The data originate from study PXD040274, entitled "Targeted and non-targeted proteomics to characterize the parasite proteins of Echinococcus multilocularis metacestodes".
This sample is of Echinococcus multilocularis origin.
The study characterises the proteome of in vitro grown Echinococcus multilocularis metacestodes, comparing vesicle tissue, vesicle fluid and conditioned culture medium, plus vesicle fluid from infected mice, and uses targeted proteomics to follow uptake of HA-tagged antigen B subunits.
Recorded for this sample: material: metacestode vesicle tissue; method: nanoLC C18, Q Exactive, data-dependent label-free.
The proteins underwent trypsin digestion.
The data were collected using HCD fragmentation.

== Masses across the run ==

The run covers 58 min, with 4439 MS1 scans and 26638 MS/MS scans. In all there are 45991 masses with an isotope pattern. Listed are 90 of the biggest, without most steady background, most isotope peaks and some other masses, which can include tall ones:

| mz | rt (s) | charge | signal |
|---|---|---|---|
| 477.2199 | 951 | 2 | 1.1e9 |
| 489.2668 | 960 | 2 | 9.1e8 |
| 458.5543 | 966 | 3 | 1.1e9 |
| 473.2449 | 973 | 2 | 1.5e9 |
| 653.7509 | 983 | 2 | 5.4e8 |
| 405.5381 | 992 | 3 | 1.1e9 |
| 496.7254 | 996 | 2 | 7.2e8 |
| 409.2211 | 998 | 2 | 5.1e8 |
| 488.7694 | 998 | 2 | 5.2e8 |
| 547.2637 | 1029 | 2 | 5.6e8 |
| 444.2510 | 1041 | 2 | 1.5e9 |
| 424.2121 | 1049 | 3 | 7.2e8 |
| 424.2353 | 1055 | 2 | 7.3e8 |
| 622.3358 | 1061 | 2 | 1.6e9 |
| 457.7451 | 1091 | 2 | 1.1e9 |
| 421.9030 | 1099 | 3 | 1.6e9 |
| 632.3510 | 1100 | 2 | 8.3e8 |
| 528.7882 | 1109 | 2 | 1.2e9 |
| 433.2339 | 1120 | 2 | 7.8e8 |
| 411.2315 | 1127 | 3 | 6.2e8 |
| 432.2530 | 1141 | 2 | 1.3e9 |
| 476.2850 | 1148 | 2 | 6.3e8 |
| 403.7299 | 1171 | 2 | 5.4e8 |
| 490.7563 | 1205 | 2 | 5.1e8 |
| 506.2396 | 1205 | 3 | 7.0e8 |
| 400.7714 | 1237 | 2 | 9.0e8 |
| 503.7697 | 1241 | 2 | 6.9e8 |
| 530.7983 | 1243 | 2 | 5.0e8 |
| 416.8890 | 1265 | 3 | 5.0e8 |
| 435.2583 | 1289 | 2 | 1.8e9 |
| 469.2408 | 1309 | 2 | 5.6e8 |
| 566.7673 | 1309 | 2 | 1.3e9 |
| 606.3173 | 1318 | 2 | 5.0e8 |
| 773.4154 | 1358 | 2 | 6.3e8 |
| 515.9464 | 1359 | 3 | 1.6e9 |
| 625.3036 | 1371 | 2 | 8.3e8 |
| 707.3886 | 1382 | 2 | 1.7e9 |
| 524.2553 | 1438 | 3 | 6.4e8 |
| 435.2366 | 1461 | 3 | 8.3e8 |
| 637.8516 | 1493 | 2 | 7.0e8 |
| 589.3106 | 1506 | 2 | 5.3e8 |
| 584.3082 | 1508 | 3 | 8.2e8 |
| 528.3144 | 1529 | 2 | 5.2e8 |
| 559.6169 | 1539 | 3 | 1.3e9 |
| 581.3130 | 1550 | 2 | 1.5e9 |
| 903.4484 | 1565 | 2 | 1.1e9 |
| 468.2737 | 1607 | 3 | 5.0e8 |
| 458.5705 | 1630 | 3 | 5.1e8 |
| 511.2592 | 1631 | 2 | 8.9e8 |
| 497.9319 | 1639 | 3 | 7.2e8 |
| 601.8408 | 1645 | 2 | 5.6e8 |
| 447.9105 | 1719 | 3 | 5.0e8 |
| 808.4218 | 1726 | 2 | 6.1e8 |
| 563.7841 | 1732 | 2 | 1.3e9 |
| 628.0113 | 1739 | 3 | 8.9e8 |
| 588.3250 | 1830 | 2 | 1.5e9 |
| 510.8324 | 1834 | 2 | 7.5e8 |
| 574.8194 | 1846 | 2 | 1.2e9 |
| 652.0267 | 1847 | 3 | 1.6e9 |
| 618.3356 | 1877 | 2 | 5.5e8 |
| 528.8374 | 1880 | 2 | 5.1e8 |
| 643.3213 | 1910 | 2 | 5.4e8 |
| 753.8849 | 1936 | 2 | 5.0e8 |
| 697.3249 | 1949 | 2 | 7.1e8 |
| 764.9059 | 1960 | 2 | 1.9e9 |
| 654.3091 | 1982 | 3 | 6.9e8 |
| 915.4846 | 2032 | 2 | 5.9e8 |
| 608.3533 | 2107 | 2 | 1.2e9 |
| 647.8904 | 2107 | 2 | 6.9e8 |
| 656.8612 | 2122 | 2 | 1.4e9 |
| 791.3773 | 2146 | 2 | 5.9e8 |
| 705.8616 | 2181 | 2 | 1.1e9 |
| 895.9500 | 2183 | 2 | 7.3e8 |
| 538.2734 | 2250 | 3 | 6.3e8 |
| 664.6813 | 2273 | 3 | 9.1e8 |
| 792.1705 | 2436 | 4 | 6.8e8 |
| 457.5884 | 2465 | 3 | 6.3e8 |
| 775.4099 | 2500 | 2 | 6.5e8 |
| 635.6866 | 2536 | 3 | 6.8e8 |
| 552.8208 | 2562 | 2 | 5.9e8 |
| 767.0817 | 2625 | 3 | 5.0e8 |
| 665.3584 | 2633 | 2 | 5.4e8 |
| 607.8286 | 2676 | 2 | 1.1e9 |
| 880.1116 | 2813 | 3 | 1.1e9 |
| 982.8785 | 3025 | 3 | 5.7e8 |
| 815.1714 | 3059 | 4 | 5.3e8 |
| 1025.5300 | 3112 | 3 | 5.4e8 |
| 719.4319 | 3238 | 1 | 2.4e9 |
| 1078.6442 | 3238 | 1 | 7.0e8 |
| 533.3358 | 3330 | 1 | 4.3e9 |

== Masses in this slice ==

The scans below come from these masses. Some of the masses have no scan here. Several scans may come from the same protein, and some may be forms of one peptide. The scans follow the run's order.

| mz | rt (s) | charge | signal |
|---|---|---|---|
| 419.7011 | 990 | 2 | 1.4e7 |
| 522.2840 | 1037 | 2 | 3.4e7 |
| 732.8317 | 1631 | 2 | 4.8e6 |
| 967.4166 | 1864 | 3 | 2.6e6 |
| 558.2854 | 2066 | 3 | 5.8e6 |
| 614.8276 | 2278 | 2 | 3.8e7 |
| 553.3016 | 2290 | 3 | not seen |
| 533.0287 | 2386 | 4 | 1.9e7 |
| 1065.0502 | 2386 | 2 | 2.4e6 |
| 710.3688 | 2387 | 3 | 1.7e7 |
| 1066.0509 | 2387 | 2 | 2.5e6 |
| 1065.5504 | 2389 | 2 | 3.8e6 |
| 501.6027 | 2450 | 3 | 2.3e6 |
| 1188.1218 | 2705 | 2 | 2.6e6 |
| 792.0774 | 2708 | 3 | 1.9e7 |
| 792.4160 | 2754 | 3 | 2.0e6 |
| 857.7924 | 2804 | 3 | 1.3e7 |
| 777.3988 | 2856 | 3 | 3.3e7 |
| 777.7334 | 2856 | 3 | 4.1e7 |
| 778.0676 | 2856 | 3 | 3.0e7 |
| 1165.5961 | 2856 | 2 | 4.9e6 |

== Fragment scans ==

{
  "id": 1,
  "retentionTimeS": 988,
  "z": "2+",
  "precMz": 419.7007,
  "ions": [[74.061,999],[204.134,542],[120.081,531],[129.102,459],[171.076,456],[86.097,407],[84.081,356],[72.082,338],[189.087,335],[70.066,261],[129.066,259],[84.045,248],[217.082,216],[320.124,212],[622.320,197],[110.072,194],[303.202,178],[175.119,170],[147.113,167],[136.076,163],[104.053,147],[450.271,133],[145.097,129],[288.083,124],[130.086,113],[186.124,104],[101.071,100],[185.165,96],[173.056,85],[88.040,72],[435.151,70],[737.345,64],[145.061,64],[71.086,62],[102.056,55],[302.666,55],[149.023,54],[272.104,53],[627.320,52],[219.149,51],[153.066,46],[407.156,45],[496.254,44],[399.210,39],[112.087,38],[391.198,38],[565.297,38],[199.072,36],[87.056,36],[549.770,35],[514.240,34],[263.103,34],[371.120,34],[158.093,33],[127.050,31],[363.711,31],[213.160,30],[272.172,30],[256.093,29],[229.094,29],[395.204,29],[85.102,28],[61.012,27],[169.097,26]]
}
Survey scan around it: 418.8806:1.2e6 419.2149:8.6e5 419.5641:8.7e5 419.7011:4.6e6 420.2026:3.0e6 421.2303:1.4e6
Fragment matches: y(1) +K at 147.113; y(2) +G at 204.134; y(3) +V at 303.202; y(4) +F at 450.271; y(5) +D at 565.297; y(6) +G at 622.320; y(7) +D at 737.345; b(2) +TD at 217.082; y(1)-18 at 129.102; y(1)-17 at 130.086; y(2)-18 at 186.124; b(2)-18 at 199.072; b(3)-18 at 256.093; b(4)-18 at 371.120; a(1) at 74.061; a(2) at 189.087; internal DG-28 at 145.061; internal DG at 173.056; internal DF at 263.103; internal DGD at 288.083; internal GDF at 320.124; internal DGDF at 435.151; immonium V at 72.082; immonium K-17 at 84.081; immonium D at 88.040; immonium F at 120.081
Proposed peptide: TDGDFVGK
Reliability: 0.99
Not ruled out: none in contention

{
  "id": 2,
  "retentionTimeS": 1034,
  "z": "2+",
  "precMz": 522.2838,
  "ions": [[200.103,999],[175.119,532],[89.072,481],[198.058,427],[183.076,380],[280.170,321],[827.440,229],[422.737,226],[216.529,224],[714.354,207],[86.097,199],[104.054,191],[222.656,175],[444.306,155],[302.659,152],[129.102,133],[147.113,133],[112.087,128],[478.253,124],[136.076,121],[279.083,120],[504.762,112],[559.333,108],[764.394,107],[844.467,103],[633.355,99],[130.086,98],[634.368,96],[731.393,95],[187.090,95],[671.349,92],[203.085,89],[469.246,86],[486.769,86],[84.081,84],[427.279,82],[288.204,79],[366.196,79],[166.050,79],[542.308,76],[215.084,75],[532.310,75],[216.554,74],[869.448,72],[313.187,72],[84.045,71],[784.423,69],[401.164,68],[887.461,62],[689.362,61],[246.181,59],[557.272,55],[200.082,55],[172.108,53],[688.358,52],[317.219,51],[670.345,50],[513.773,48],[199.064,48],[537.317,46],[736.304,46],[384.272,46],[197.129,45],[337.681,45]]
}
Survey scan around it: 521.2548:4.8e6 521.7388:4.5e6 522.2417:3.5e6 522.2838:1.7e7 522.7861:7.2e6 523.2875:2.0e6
Fragment matches: y(1) +R at 175.119; y(3) +LR at 444.306; y(4) +D at 559.333; y(4)(2+) at 280.170; y(5)(2+) +D at 337.681; y(6) +G at 731.393; y(6)(2+) at 366.196; y(7) +L at 844.467; y(7)(2+) at 422.737; y(8)(2+) +Q at 486.769; b(2) +AQ at 200.103; b(3) +L at 313.187; b(8) at 869.448; y(3)-17 at 427.279; y(4)-17 at 542.308; y(6)-17 at 714.354; y(7)-17 at 827.440; y(8)-17(2+) at 478.253; b(2)-17 at 183.076; a(2) at 172.108; precursor-17(2+) at 513.773; immonium Q-17 at 84.045; immonium L/I at 86.097; immonium R-17 at 112.087
Proposed peptide: AQLGDDLRR
Reliability: 0.99
Not ruled out: none in contention
Apparently also in the isolation window: M[Oxidation]MMTSGAAVK (2+), giving y(1) at 147.113; y(2) at 246.181; b(2) at 279.083; y(3) at 317.219; y(6) at 532.310; y(7) at 633.355; y(8) at 764.394

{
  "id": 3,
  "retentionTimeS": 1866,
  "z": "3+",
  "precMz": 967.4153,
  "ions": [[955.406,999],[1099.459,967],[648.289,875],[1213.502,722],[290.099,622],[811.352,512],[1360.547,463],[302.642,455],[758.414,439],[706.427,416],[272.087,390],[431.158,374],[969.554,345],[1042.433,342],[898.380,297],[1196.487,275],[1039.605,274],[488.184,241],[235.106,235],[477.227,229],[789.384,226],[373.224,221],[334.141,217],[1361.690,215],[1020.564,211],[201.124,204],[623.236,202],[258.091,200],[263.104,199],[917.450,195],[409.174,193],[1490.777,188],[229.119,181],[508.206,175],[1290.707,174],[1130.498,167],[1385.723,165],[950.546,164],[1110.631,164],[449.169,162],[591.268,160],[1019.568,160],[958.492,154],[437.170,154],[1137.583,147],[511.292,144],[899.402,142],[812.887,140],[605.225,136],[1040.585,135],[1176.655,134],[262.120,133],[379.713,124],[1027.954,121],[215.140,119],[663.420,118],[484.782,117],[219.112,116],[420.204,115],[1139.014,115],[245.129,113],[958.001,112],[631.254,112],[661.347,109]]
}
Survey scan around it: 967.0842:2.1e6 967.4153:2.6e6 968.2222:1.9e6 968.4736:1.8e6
Fragment matches: -
Proposed peptide: not identified

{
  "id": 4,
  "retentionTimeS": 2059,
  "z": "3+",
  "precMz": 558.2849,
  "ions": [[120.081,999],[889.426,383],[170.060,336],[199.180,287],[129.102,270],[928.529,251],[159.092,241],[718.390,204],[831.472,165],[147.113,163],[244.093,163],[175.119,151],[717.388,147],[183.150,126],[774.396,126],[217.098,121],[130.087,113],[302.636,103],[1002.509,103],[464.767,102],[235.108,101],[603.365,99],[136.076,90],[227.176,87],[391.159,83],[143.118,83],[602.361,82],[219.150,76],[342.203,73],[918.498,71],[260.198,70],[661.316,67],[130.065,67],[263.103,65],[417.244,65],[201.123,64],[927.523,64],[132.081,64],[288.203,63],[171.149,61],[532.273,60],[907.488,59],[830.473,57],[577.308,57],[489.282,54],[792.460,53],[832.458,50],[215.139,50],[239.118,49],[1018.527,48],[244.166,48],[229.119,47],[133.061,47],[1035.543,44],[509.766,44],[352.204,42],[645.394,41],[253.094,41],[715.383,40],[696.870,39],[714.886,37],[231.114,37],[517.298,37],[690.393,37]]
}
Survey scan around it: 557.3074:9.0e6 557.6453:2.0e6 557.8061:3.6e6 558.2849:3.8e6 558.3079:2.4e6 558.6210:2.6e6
Fragment matches: y(1) +K at 147.113; y(2) +L at 260.198; y(4) +QE at 517.298; y(5) +K at 645.394; y(6) +F at 792.460; y(7) +D at 907.488; y(8) +Q at 1035.543; b(2) +FD at 263.103; b(3) +Q at 391.159; y(1)-18 at 129.102; y(1)-17 at 130.087; y(8)-17 at 1018.527; y(8)-17(2+) at 509.766; y(11)-17(2+) at 696.870; a(2) at 235.108; immonium F at 120.081
Proposed peptide: FDQFVQDFKQELK with an M+1 precursor
Reliability: 0.99
Not ruled out: none in contention

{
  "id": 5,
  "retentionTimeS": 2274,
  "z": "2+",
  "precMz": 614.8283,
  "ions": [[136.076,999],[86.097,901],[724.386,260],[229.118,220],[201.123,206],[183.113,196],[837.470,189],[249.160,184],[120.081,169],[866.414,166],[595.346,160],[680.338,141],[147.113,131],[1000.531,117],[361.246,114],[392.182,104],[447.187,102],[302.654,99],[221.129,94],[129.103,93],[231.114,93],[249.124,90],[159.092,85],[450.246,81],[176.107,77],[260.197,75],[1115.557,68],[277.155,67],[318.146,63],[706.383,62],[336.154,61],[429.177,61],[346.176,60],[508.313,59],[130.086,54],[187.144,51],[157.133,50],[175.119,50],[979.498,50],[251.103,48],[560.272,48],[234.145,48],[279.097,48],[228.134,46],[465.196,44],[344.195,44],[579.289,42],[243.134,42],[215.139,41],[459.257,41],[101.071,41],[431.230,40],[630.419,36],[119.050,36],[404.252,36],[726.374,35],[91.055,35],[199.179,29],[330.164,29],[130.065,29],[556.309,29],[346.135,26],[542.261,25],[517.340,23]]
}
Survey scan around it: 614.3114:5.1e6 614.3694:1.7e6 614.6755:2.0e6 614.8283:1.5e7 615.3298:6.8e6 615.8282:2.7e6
Fragment matches: y(1) +K at 147.113; y(2) +I at 260.197; y(3) +T at 361.246; y(4) +F at 508.313; y(5) +S at 595.346; y(6) +E at 724.386; y(7) +L at 837.470; y(8) +Y at 1000.531; y(9) +D at 1115.557; b(2) +LD at 229.118; b(3) +Y at 392.182; y(1)-18 at 129.103; y(1)-17 at 130.086; y(6)-18 at 706.383; a(2) at 201.123; internal TI-28 at 187.144; internal TI at 215.139; internal LE at 243.134; internal YL-28 at 249.160; internal DY-28 at 251.103; internal YL at 277.155; internal DY at 279.097; internal SFT-18 at 318.146; internal LES at 330.164; internal SFT at 336.154; internal ESFT at 465.196; immonium L/I at 86.097; immonium F at 120.081; immonium Y at 136.076
Proposed peptide: LDYLESFTIK
Reliability: 0.99
Not ruled out: none in contention
Apparently also in the isolation window: FTIWTEGAFR (2+), giving y(1) at 175.119; b(2) at 249.124; y(4) at 450.246; y(5) at 579.289; y(6) at 680.338; y(7) at 866.414; y(8) at 979.498

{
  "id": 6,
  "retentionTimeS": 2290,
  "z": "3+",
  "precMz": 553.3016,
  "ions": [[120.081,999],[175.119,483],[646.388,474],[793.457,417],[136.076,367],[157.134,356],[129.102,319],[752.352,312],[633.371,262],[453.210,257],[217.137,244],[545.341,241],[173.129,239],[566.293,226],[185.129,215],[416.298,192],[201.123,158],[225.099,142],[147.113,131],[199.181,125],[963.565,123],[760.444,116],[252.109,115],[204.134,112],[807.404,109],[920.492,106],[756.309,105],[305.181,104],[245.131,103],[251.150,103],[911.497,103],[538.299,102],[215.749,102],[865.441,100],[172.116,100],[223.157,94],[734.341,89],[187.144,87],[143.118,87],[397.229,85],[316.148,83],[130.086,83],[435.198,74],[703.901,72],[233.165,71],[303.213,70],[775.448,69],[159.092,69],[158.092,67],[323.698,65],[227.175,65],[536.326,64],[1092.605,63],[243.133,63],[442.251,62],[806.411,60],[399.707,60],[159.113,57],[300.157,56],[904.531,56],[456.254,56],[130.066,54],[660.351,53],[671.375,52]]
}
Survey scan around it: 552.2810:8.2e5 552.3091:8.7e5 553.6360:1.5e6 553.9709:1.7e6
Fragment matches: y(1) +R at 175.119; y(2) +K at 303.213; y(3) +I at 416.298; y(4) +E at 545.341; y(5) +T at 646.388; y(5)(2+) at 323.698; y(6) +F at 793.457; y(6)(2+) at 397.229; y(8) +GL at 963.565; y(9) +E at 1092.605; b(2) +HS at 225.099; b(4) +LD at 453.210; b(5) +I at 566.293; b(7) +EG at 752.352; b(8) +L at 865.441; y(1)-17 at 158.092; y(6)-18 at 775.448; b(4)-18 at 435.198; b(7)-18 at 734.341; a(5) at 538.299; internal SL-28 at 173.129; internal SL at 201.123; internal IE at 243.133; internal IEG at 300.157; internal SLD at 316.148; immonium F at 120.081
Proposed peptide: HSLDIEGLFTEIKR
Reliability: 0.99
Not ruled out: none in contention

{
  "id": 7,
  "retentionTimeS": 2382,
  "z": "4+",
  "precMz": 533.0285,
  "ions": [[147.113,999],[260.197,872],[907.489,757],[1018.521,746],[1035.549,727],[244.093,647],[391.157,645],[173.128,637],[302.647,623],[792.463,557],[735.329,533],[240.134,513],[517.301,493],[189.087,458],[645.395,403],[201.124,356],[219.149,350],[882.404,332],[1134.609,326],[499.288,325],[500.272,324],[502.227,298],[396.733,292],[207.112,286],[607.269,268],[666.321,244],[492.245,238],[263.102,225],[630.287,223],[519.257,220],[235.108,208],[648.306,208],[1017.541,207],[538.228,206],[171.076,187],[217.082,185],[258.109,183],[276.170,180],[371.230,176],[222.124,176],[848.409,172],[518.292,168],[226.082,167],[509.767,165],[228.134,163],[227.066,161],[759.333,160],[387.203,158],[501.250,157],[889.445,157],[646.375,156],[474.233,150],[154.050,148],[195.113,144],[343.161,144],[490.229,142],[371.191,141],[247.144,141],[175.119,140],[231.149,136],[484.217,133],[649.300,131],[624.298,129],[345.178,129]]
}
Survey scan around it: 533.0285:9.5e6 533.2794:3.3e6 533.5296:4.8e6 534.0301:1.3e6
Fragment matches: y(1) +K at 147.113; y(2) +L at 260.197; y(4) +QE at 517.301; y(5) +K at 645.395; y(6) +F at 792.463; y(6)(2+) at 396.733; y(7) +D at 907.489; y(8) +Q at 1035.549; y(9) +V at 1134.609; b(2) +LS at 201.124; b(7) at 848.409; y(3)-18 at 371.230; y(4)-18 at 499.288; y(4)-17 at 500.272; y(8)-18 at 1017.541; y(8)-17 at 1018.521; y(8)-17(2+) at 509.767; a(2) at 173.128; internal SE-28 at 189.087; internal SE at 217.082; internal FV-28 at 219.149; internal VQ at 228.134; internal FD-28 at 235.108; internal DQ at 244.093; internal FV at 247.144; internal QE at 258.109; internal FD at 263.102; internal KF at 276.170; internal VQD at 343.161; internal SEK at 345.178; internal QEL at 371.191; internal DQFV at 490.229; internal SEKF at 492.245; internal KFDQ at 519.257; internal FDQF at 538.228
Proposed peptide: LSEKFDQFVQDFKQELK
Reliability: 0.99
Not ruled out: none in contention

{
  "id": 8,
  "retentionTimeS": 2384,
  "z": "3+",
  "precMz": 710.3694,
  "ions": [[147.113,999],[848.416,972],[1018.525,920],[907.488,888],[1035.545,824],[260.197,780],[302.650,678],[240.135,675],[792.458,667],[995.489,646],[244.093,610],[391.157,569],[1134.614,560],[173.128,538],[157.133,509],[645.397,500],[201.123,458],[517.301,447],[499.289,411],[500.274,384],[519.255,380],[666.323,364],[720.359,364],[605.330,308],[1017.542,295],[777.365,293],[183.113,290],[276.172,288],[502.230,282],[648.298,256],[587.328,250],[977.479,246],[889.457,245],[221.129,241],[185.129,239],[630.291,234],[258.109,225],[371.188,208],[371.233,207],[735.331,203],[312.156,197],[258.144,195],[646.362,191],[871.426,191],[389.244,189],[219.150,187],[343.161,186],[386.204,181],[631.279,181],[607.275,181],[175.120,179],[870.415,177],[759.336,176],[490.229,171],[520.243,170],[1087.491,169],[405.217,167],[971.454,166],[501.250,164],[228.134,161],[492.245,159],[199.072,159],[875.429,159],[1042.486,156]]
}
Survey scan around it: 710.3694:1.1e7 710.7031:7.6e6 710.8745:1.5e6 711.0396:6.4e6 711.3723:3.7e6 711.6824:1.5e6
Same neutral mass as scan 7, at another charge and at about the same time. Recurring here: that scan's y(1), y(2), y(4), y(5), y(6), y(7), y(8) and y(9).
Fragment matches: y(1) +K at 147.113; y(2) +L at 260.197; y(3) +E at 389.244; y(4) +Q at 517.301; y(5) +K at 645.397; y(6) +F at 792.458; y(7) +D at 907.488; y(8) +Q at 1035.545; y(9) +V at 1134.614; b(2) +LS at 201.123; b(5) +EKF at 605.330; b(6) +D at 720.359; b(7) +Q at 848.416; b(8) +F at 995.489; y(3)-18 at 371.233; y(4)-18 at 499.289; y(4)-17 at 500.274; y(8)-18 at 1017.542; y(8)-17 at 1018.525; b(2)-18 at 183.113; b(3)-18 at 312.156; b(5)-18 at 587.328; b(8)-18 at 977.479; a(2) at 173.128; internal VQ at 228.134; internal EK-18 at 240.135; internal DQ at 244.093; internal QE at 258.109; internal EK at 258.144; internal KF at 276.172; internal VQD at 343.161; internal KQE at 386.204; internal EKF at 405.217; internal DQFV at 490.229; internal SEKF at 492.245; internal KFDQ at 519.255; internal EKFD at 520.243
Proposed peptide: LSEKFDQFVQDFKQELK
Reliability: 0.99
Not ruled out: none in contention

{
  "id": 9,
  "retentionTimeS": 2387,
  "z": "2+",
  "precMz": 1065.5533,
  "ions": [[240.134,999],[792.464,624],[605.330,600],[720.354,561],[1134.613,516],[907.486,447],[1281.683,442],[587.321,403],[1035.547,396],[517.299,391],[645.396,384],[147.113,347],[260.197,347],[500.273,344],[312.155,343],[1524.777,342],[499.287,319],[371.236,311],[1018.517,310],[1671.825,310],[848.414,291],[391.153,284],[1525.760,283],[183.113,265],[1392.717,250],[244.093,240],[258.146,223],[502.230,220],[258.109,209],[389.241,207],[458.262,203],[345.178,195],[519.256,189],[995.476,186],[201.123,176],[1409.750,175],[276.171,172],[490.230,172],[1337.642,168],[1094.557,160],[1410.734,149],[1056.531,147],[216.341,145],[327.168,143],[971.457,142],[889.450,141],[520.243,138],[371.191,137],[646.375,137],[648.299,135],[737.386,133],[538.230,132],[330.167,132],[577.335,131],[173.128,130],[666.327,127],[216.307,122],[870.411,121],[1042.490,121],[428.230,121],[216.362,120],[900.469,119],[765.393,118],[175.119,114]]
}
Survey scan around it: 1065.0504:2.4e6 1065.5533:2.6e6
Fragment matches: y(1) +K at 147.113; y(2) +L at 260.197; y(3) +E at 389.241; y(4) +Q at 517.299; y(5) +K at 645.396; y(6) +F at 792.464; y(7) +D at 907.486; y(8) +Q at 1035.547; y(9) +V at 1134.613; y(10) +F at 1281.683; y(11) +Q at 1409.750; y(12) +D at 1524.777; y(13) +F at 1671.825; y(14)(2+) +K at 900.469; b(2) +LS at 201.123; b(3) +E at 330.167; b(4) +K at 458.262; b(5) +F at 605.330; b(6) +D at 720.354; b(7) +Q at 848.414; b(8) +F at 995.476; b(9) +V at 1094.557; b(11) +QD at 1337.642; y(4)-18 at 499.287; y(4)-17 at 500.273; y(8)-17 at 1018.517; y(11)-17 at 1392.717; b(2)-18 at 183.113; b(3)-18 at 312.155; b(5)-18 at 587.321; a(2) at 173.128; a(5) at 577.335; precursor-17(2+) at 1056.531; internal EK-18 at 240.134; internal DQ at 244.093; internal QE at 258.109; internal EK at 258.146; internal KF at 276.171; internal SEK-18 at 327.168; internal SEK at 345.178; internal QEL at 371.191; internal DQFV at 490.230; internal KFDQ at 519.256; internal EKFD at 520.243; internal FDQF at 538.230
Proposed peptide: LSEKFDQFVQDFKQELK with an M+1 precursor
Reliability: 0.99
Not ruled out: none in contention

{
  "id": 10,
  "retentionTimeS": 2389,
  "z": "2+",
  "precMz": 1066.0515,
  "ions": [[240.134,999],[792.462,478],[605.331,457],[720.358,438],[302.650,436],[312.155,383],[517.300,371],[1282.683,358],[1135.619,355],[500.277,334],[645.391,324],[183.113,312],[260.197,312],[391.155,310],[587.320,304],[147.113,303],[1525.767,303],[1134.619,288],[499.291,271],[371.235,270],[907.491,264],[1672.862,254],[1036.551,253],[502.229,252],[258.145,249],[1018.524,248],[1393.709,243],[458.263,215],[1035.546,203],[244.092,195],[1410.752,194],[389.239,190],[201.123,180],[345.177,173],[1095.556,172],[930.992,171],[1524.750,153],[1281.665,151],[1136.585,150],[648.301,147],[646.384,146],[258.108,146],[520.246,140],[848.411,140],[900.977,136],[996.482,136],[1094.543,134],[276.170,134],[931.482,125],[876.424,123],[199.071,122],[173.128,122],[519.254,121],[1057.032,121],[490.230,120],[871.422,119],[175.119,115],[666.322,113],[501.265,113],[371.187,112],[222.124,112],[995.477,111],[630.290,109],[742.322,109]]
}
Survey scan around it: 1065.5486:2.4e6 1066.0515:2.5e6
Fragment matches: y(1) +K at 147.113; y(2) +L at 260.197; y(3) +E at 389.239; y(4) +Q at 517.300; y(5) +K at 645.391; y(6) +F at 792.462; y(7) +D at 907.491; y(8) +Q at 1035.546; y(9) +V at 1134.619; y(12) +DQF at 1524.750; b(2) +LS at 201.123; b(4) +EK at 458.263; b(5) +F at 605.331; b(6) +D at 720.358; b(7) +Q at 848.411; b(8) +F at 995.477; b(9) +V at 1094.543; y(3)-18 at 371.235; y(4)-18 at 499.291; y(4)-17 at 500.277; y(8)-17 at 1018.524; b(2)-18 at 183.113; b(3)-18 at 312.155; b(5)-18 at 587.320; a(2) at 173.128; internal EK-18 at 240.134; internal DQ at 244.092; internal QE at 258.108; internal EK at 258.145; internal KF at 276.170; internal SEK at 345.177; internal DQFV at 490.230; internal KFDQ at 519.254; b(8) isotope at 996.482; y(8) isotope at 1036.551; y(9) isotope at 1135.619
Proposed peptide: LSEKFDQFVQDFKQELK with an M+2 precursor
Reliability: 0.98
Not ruled out: none in contention

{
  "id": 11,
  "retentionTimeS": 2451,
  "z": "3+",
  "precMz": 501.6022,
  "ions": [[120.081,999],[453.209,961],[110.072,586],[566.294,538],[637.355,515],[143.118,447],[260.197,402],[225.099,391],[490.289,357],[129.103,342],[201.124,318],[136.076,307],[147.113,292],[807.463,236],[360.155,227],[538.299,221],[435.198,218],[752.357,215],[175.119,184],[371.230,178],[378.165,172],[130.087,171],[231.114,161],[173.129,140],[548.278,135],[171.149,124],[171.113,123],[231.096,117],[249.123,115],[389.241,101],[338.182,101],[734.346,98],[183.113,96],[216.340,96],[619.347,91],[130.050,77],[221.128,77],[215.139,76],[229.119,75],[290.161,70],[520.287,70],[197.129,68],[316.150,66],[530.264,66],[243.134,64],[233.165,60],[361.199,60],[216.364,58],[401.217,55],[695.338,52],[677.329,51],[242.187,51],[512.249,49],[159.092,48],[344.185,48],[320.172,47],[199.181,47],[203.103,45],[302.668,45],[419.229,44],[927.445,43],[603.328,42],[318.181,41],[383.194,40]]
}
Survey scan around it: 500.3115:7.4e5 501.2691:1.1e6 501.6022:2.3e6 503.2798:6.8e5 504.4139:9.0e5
Fragment matches: y(1) +K at 147.113; y(2) +I at 260.197; y(3) +E at 389.241; y(4) +T at 490.289; y(5) +F at 637.355; y(7) +GL at 807.463; b(2) +HS at 225.099; b(3) +L at 338.182; b(4) +D at 453.209; b(5) +I at 566.294; b(6) +E at 695.338; b(7) +G at 752.357; y(1)-18 at 129.103; y(1)-17 at 130.087; y(2)-18 at 242.187; y(3)-18 at 371.230; y(5)-18 at 619.347; b(3)-18 at 320.172; b(4)-18 at 435.198; b(6)-18 at 677.329; b(7)-18 at 734.346; a(5) at 538.299; internal GL-28 at 143.118; internal GL at 171.113; internal SL-28 at 173.129; internal SL-18 at 183.113; internal SL at 201.124; internal TE-28 at 203.103; internal IE-28 at 215.139; internal FT-28 at 221.128; internal LD at 229.119; internal TE at 231.096; internal FT-18 at 231.114; internal IE at 243.134; internal FT at 249.123; internal SLD at 316.150; internal GLF at 318.181; internal FTE-18 at 360.155; internal FTE at 378.165; internal GLFT at 419.229; immonium H at 110.072; immonium F at 120.081
Proposed peptide: HSLDIEGLFTEIK with an M+1 precursor
Reliability: 0.99
Not ruled out: none in contention

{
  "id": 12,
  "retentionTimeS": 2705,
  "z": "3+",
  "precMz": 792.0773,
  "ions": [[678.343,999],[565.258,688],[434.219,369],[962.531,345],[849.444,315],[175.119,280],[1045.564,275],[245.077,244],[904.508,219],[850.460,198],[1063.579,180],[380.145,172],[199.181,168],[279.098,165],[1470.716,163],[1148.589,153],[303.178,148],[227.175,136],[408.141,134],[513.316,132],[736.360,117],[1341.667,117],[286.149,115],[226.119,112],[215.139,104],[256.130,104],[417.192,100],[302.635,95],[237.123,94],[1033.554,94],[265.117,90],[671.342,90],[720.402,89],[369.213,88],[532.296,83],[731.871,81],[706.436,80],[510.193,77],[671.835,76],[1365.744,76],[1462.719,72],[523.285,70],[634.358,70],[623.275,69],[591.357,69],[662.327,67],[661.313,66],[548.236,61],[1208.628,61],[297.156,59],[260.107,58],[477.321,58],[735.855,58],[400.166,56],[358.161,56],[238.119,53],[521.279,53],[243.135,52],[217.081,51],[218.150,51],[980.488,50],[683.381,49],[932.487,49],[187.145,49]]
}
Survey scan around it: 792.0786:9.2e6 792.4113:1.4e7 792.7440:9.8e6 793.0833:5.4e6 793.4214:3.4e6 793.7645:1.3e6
Fragment matches: y(1) +R at 175.119; y(2) +Q at 303.178; y(3) +M at 434.219; y(4) +M at 565.258; y(5) +L at 678.343; y(7) +LI at 904.508; y(8) +E at 1033.554; y(9) +D at 1148.589; b(2) +IL at 227.175; b(4) +IH at 477.321; b(5) +N at 591.357; b(6) +E at 720.402; b(7) +E at 849.444; b(8) +L at 962.531; b(9) +T at 1063.579; b(9)(2+) at 532.296; b(11) +YD at 1341.667; b(11)(2+) at 671.342; b(12) +E at 1470.716; b(12)(2+) at 735.855; y(2)-17 at 286.149; y(3)-17 at 417.192; y(4)-17 at 548.236; y(5)-17 at 661.313; b(9)-18 at 1045.564; b(9)-18(2+) at 523.285; b(10)-18 at 1208.628; b(11)-18(2+) at 662.327; a(2) at 199.181; internal LT-28 at 187.145; internal LT at 215.139; internal DE-28 at 217.081; internal TY-28 at 237.123; internal EL at 243.135; internal DE at 245.077; internal MQ at 260.107; internal TY at 265.117; internal YD at 279.098; internal DEL at 358.161; internal TYD at 380.145; internal YDE at 408.141; internal HNEE at 510.193
Proposed peptide: ILIHNEELTYDELILMMQR
Reliability: 0.99
Not ruled out: none in contention

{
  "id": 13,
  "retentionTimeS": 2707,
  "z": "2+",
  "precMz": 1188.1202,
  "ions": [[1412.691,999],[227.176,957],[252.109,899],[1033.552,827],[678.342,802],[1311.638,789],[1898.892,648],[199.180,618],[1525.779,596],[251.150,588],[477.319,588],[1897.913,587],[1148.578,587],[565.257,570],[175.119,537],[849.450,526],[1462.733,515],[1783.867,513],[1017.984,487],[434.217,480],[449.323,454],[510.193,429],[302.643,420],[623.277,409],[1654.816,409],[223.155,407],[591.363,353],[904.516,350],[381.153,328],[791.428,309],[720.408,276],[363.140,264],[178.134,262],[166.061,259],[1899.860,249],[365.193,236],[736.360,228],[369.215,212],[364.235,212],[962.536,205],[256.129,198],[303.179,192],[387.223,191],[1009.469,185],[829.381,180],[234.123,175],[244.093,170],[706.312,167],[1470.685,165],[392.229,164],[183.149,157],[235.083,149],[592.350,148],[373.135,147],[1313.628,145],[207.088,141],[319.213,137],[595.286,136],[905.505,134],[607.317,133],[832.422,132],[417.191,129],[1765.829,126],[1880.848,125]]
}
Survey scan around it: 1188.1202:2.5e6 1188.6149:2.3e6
Fragment matches: y(1) +R at 175.119; y(2) +Q at 303.179; y(3) +M at 434.217; y(4) +M at 565.257; y(5) +L at 678.342; y(6) +I at 791.428; y(7) +L at 904.516; y(8) +E at 1033.552; y(9) +D at 1148.578; y(10) +Y at 1311.638; y(11) +T at 1412.691; y(12) +L at 1525.779; y(13) +E at 1654.816; y(14) +E at 1783.867; y(15) +N at 1897.913; y(16)(2+) +H at 1017.984; b(2) +IL at 227.176; b(4) +IH at 477.319; b(5) +N at 591.363; b(6) +E at 720.408; b(7) +E at 849.450; b(8) +L at 962.536; y(3)-17 at 417.191; y(14)-18 at 1765.829; y(16)-17(2+) at 1009.469; b(7)-17 at 832.422; a(2) at 199.180; a(4) at 449.323; internal IH-28 at 223.155; internal NE at 244.093; internal IH at 251.150; internal HN at 252.109; internal HNE-18 at 363.140; internal LIH at 364.235; internal IHN at 365.193; internal NEE at 373.135; internal HNE at 381.153; internal HNEE at 510.193
Proposed peptide: ILIHNEELTYDELILMMQR with an M+1 precursor
Reliability: 0.90
Not ruled out: none in contention

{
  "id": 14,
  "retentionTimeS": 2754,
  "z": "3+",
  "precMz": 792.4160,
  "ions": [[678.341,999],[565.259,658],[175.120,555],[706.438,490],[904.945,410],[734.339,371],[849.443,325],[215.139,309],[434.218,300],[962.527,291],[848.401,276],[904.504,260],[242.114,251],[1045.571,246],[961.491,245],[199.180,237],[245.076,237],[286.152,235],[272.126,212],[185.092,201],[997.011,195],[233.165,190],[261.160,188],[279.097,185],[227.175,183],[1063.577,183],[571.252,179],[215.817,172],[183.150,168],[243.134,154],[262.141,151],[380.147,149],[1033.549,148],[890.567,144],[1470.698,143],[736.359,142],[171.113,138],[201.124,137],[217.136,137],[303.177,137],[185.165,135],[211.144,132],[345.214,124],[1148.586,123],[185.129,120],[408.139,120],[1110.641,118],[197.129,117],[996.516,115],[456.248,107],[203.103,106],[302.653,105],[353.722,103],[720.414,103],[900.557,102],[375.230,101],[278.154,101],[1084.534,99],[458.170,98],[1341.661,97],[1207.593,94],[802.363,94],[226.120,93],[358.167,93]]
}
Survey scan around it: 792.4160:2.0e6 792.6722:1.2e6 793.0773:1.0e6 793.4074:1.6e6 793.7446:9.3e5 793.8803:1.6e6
Fragment matches: y(1) +R at 175.120; y(2) +Q at 303.177; y(3) +M at 434.218; y(4) +M at 565.259; y(5) +L at 678.341; y(7) +LI at 904.504; y(8) +E at 1033.549; y(9) +D at 1148.586; b(2) +IL at 227.175; b(6) at 720.414; b(7) +E at 849.443; b(8) +L at 962.527; b(9) +T at 1063.577; b(11) +YD at 1341.661; b(12) +E at 1470.698; y(2)-17 at 286.152; b(9)-18 at 1045.571; a(2) at 199.180; internal LT-18 at 197.129; internal LT at 215.139; internal EL at 243.134; internal DE at 245.076; internal YD at 279.097; internal TYD at 380.147; internal YDE at 408.139
Proposed peptide: ILIHNEELTYDELILMMQR with an M+1 precursor
Reliability: 0.90
Not ruled out: none in contention

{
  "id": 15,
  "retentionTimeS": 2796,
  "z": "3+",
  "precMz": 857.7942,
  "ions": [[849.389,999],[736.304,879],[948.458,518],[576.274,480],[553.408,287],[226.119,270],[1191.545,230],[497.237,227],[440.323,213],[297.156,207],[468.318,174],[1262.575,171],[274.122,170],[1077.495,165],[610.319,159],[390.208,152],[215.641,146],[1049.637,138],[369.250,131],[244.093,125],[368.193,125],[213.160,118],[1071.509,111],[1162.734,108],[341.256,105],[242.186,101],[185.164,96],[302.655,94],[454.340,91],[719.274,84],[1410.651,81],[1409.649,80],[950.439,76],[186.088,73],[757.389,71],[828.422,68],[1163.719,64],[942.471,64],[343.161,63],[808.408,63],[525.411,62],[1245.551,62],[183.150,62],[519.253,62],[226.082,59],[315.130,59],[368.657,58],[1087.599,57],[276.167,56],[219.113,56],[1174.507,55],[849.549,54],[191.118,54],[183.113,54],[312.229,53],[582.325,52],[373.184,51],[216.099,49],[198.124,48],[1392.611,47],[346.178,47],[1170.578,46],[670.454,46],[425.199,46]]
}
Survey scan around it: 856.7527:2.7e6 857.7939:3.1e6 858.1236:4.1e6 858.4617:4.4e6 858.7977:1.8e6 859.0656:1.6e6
Fragment matches: y(2) +TR at 276.167; y(3) +N at 390.208; y(4) +E at 519.253; y(5) +G at 576.274; y(6) +C[Carbamidomethyl] at 736.304; y(6)(2+) at 368.657; y(7) +I at 849.389; y(7)(2+) at 425.199; y(8) +V at 948.458; y(9) +E at 1077.495; y(10) +N at 1191.545; y(11) +A at 1262.575; y(12) +F at 1409.649; b(2) +LK at 242.186; b(4) +LV at 454.340; b(5) +V at 553.408; b(8) +PQA at 849.549; b(10) +AE at 1049.637; y(3)-17 at 373.184; y(6)-17 at 719.274; y(10)-17 at 1174.507; y(11)-17 at 1245.551; y(12)-17 at 1392.611; a(5) at 525.411; internal LV-28 at 185.164; internal AN at 186.088; internal FA-28 at 191.118; internal PQ-28 at 198.124; internal LV at 213.160; internal NT at 216.099; internal FA at 219.113; internal NE-18 at 226.082; internal PQ at 226.119; internal NE at 244.093; internal IC[Carbamidomethyl] at 274.122; internal PQA at 297.156; internal LVV at 312.229; internal ANE at 315.130; internal KLV at 341.256; internal NEV at 343.161; internal PQAA at 368.193; internal KLVV at 440.323; internal PQAAE at 497.237; internal PQAAEL at 610.319; y(12) isotope at 1410.651
Proposed peptide: LKLVVPQAAELFANEVIC[Carbamidomethyl]GENTR
Reliability: 0.99
Not ruled out: none in contention

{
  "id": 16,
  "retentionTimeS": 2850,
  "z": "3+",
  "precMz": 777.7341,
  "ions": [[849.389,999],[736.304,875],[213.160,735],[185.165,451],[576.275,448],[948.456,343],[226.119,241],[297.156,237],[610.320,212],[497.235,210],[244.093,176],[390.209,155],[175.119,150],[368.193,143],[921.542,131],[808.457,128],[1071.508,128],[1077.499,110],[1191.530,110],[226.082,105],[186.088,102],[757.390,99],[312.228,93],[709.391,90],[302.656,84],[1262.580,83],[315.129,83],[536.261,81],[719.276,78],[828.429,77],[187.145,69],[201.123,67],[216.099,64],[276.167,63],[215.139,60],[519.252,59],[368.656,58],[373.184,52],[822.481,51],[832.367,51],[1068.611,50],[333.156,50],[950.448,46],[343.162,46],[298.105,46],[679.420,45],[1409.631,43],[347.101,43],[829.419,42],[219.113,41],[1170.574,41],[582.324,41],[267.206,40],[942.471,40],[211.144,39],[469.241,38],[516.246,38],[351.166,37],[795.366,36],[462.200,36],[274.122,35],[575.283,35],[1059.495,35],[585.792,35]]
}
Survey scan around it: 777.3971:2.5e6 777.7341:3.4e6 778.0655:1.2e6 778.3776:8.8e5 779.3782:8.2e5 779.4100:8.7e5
Fragment matches: y(1) +R at 175.119; y(2) +T at 276.167; y(3) +N at 390.209; y(4) +E at 519.252; y(5) +G at 576.275; y(6) +C[Carbamidomethyl] at 736.304; y(6)(2+) at 368.656; y(7) +I at 849.389; y(8) +V at 948.456; y(9) +E at 1077.499; y(11) +AN at 1262.580; b(2) +LV at 213.160; b(3) +V at 312.228; b(7) at 679.420; b(8) +E at 808.457; b(9) +L at 921.542; b(10) +F at 1068.611; y(3)-17 at 373.184; y(6)-17 at 719.276; y(7)-17 at 832.367; y(9)-18 at 1059.495; a(2) at 185.165; internal AN at 186.088; internal NT at 216.099; internal FA at 219.113; internal NE-18 at 226.082; internal PQ at 226.119; internal NE at 244.093; internal IC[Carbamidomethyl] at 274.122; internal PQA at 297.156; internal ANE at 315.129; internal FAN at 333.156; internal NEV at 343.162; internal C[Carbamidomethyl]GE at 347.101; internal PQAA at 368.193; internal FANE at 462.200; internal PQAAE at 497.235; internal PQAAEL at 610.320
Proposed peptide: LVVPQAAELFANEVIC[Carbamidomethyl]GENTR with an M+1 precursor
Reliability: 0.99
Not ruled out: none in contention

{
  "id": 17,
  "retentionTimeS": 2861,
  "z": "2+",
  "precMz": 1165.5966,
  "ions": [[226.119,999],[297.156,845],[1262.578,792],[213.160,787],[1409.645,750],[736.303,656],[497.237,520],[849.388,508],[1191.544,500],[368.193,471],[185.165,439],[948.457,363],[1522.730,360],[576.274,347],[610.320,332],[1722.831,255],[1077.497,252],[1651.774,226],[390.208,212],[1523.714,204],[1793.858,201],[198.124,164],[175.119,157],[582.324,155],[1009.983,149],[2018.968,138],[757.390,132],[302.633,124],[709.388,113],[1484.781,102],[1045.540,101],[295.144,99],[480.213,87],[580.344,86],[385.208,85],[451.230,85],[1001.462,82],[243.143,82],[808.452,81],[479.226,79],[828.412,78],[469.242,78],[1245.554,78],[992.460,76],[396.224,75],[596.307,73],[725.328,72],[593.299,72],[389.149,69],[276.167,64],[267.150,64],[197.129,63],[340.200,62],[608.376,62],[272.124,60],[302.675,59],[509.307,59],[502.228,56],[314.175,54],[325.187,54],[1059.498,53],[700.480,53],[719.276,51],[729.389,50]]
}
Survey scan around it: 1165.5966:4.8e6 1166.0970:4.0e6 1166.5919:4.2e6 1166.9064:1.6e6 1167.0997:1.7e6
Compared with scan 15, this peptide measures about 241.18 Da lighter. Shared peaks include scan 15's y(5), y(6), y(7), y(8), y(9), y(10), y(11) and y(12). Shifted by that mass: that scan's b(4) to 213.160 (b(2) here), b(8) to 608.376 (b(6) here), b(10) to 808.452 (b(8) here).
Fragment matches: y(1) +R at 175.119; y(2) +T at 276.167; y(3) +N at 390.208; y(5) +GE at 576.274; y(6) +C[Carbamidomethyl] at 736.303; y(7) +I at 849.388; y(8) +V at 948.457; y(9) +E at 1077.497; y(10) +N at 1191.544; y(11) +A at 1262.578; y(12) +F at 1409.645; y(13) +L at 1522.730; y(14) +E at 1651.774; y(16) +AA at 1793.858; y(18) +PQ at 2018.968; y(18)(2+) at 1009.983; b(2) +LV at 213.160; b(6) at 608.376; b(8) +AE at 808.452; y(4)-17 at 502.228; y(6)-17 at 719.276; y(11)-17 at 1245.554; y(18)-17(2+) at 1001.462; a(2) at 185.165; internal VP at 197.129; internal PQ-28 at 198.124; internal PQ at 226.119; internal AAE at 272.124; internal PQA at 297.156; internal VPQ at 325.187; internal PQAA at 368.193; internal AAEL at 385.208; internal VPQA at 396.224; internal PQAAE at 497.237; internal PQAAEL at 610.320
Proposed peptide: LVVPQAAELFANEVIC[Carbamidomethyl]GENTR
Reliability: 0.99
Not ruled out: none in contention

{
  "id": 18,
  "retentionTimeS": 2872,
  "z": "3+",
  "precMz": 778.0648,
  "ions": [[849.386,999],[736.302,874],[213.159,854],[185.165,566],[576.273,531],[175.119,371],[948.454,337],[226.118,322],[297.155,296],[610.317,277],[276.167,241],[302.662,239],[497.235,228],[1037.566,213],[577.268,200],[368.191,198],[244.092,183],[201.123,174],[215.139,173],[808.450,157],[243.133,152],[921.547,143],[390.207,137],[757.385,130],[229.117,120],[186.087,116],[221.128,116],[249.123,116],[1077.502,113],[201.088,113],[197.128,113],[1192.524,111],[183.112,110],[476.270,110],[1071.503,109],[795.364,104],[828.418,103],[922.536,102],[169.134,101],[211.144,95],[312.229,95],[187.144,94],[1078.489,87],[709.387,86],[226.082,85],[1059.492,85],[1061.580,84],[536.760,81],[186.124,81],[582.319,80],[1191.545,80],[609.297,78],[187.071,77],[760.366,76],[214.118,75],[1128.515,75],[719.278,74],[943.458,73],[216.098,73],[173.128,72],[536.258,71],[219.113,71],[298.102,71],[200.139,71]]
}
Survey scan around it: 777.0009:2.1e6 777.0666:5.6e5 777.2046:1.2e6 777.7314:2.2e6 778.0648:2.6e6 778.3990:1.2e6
Fragment matches: y(1) +R at 175.119; y(2) +T at 276.167; y(3) +N at 390.207; y(5) +GE at 576.273; y(6) +C[Carbamidomethyl] at 736.302; y(7) +I at 849.386; y(8) +V at 948.454; y(9) +E at 1077.502; y(10) +N at 1191.545; b(2) +LV at 213.159; b(3) +V at 312.229; b(8) at 808.450; b(9) +L at 921.547; y(6)-17 at 719.278; y(9)-18 at 1059.492; a(2) at 185.165; internal VP-28 at 169.134; internal AN at 186.087; internal GE at 187.071; internal VP at 197.128; internal AE at 201.088; internal EV-28 at 201.123; internal EL-28 at 215.139; internal NT at 216.098; internal FA at 219.113; internal NE-18 at 226.082; internal PQ at 226.118; internal EV at 229.117; internal EL at 243.133; internal NE at 244.092; internal PQA at 297.155; internal PQAA at 368.191; internal PQAAE at 497.235; internal PQAAEL at 610.317
Proposed peptide: LVVPQAAELFANEVIC[Carbamidomethyl]GENTR with an M+2 precursor
Reliability: 0.75
Not ruled out: LVVPQAAELFAN[Deamidated]EVIC[Carbamidomethyl]GENTR with an M+1 precursor (prob. 0.25)

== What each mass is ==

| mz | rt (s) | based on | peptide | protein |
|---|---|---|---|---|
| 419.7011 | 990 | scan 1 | TDGDFVGK | Protein TFG (A0A068Y6Q3) |
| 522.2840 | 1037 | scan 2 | AQLGDDLRR | Protein TFG (A0A068Y6Q3) |
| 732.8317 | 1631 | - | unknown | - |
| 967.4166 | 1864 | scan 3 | unknown | - |
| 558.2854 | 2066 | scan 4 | FDQFVQDFKQELK with an M+1 precursor | Protein TFG (A0A068Y6Q3) |
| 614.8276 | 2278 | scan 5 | LDYLESFTIK | Protein TFG (A0A068Y6Q3) |
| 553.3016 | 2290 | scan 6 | HSLDIEGLFTEIKR | Protein TFG (A0A068Y6Q3) |
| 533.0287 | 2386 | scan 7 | LSEKFDQFVQDFKQELK | Protein TFG (A0A068Y6Q3) |
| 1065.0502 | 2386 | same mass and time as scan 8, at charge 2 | LSEKFDQFVQDFKQELK | Protein TFG (A0A068Y6Q3) |
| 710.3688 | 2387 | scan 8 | LSEKFDQFVQDFKQELK | Protein TFG (A0A068Y6Q3) |
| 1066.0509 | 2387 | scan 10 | LSEKFDQFVQDFKQELK with an M+2 precursor | Protein TFG (A0A068Y6Q3) |
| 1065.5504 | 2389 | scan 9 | LSEKFDQFVQDFKQELK with an M+1 precursor | Protein TFG (A0A068Y6Q3) |
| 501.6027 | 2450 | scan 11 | HSLDIEGLFTEIK with an M+1 precursor | Protein TFG (A0A068Y6Q3) |
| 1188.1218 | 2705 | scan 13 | ILIHNEELTYDELILMMQR with an M+1 precursor | Protein TFG (A0A068Y6Q3) |
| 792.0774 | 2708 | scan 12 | ILIHNEELTYDELILMMQR | Protein TFG (A0A068Y6Q3) |
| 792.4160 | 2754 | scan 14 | ILIHNEELTYDELILMMQR with an M+1 precursor | Protein TFG (A0A068Y6Q3) |
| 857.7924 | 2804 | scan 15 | LKLVVPQAAELFANEVIC[Carbamidomethyl]GENTR | Protein TFG (A0A068Y6Q3) |
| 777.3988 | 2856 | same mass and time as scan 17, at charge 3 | LVVPQAAELFANEVIC[Carbamidomethyl]GENTR | Protein TFG (A0A068Y6Q3) |
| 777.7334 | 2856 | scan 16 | LVVPQAAELFANEVIC[Carbamidomethyl]GENTR with an M+1 precursor | Protein TFG (A0A068Y6Q3) |
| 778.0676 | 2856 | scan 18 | LVVPQAAELFANEVIC[Carbamidomethyl]GENTR with an M+2 precursor (uncertain) | Protein TFG (A0A068Y6Q3) |
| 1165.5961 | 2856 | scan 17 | LVVPQAAELFANEVIC[Carbamidomethyl]GENTR | Protein TFG (A0A068Y6Q3) |

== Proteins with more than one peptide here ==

- Scans 1, 2, 4, 5, 6, 7, 8, 9, 10, 11, 12, 13, 14, 15, 16, 17 and 18: 10 peptides of Protein TFG (A0A068Y6Q3). These scans cover residues 8-15, 20-47, 53-62, 91-127 and 135-151 of its 545 residues.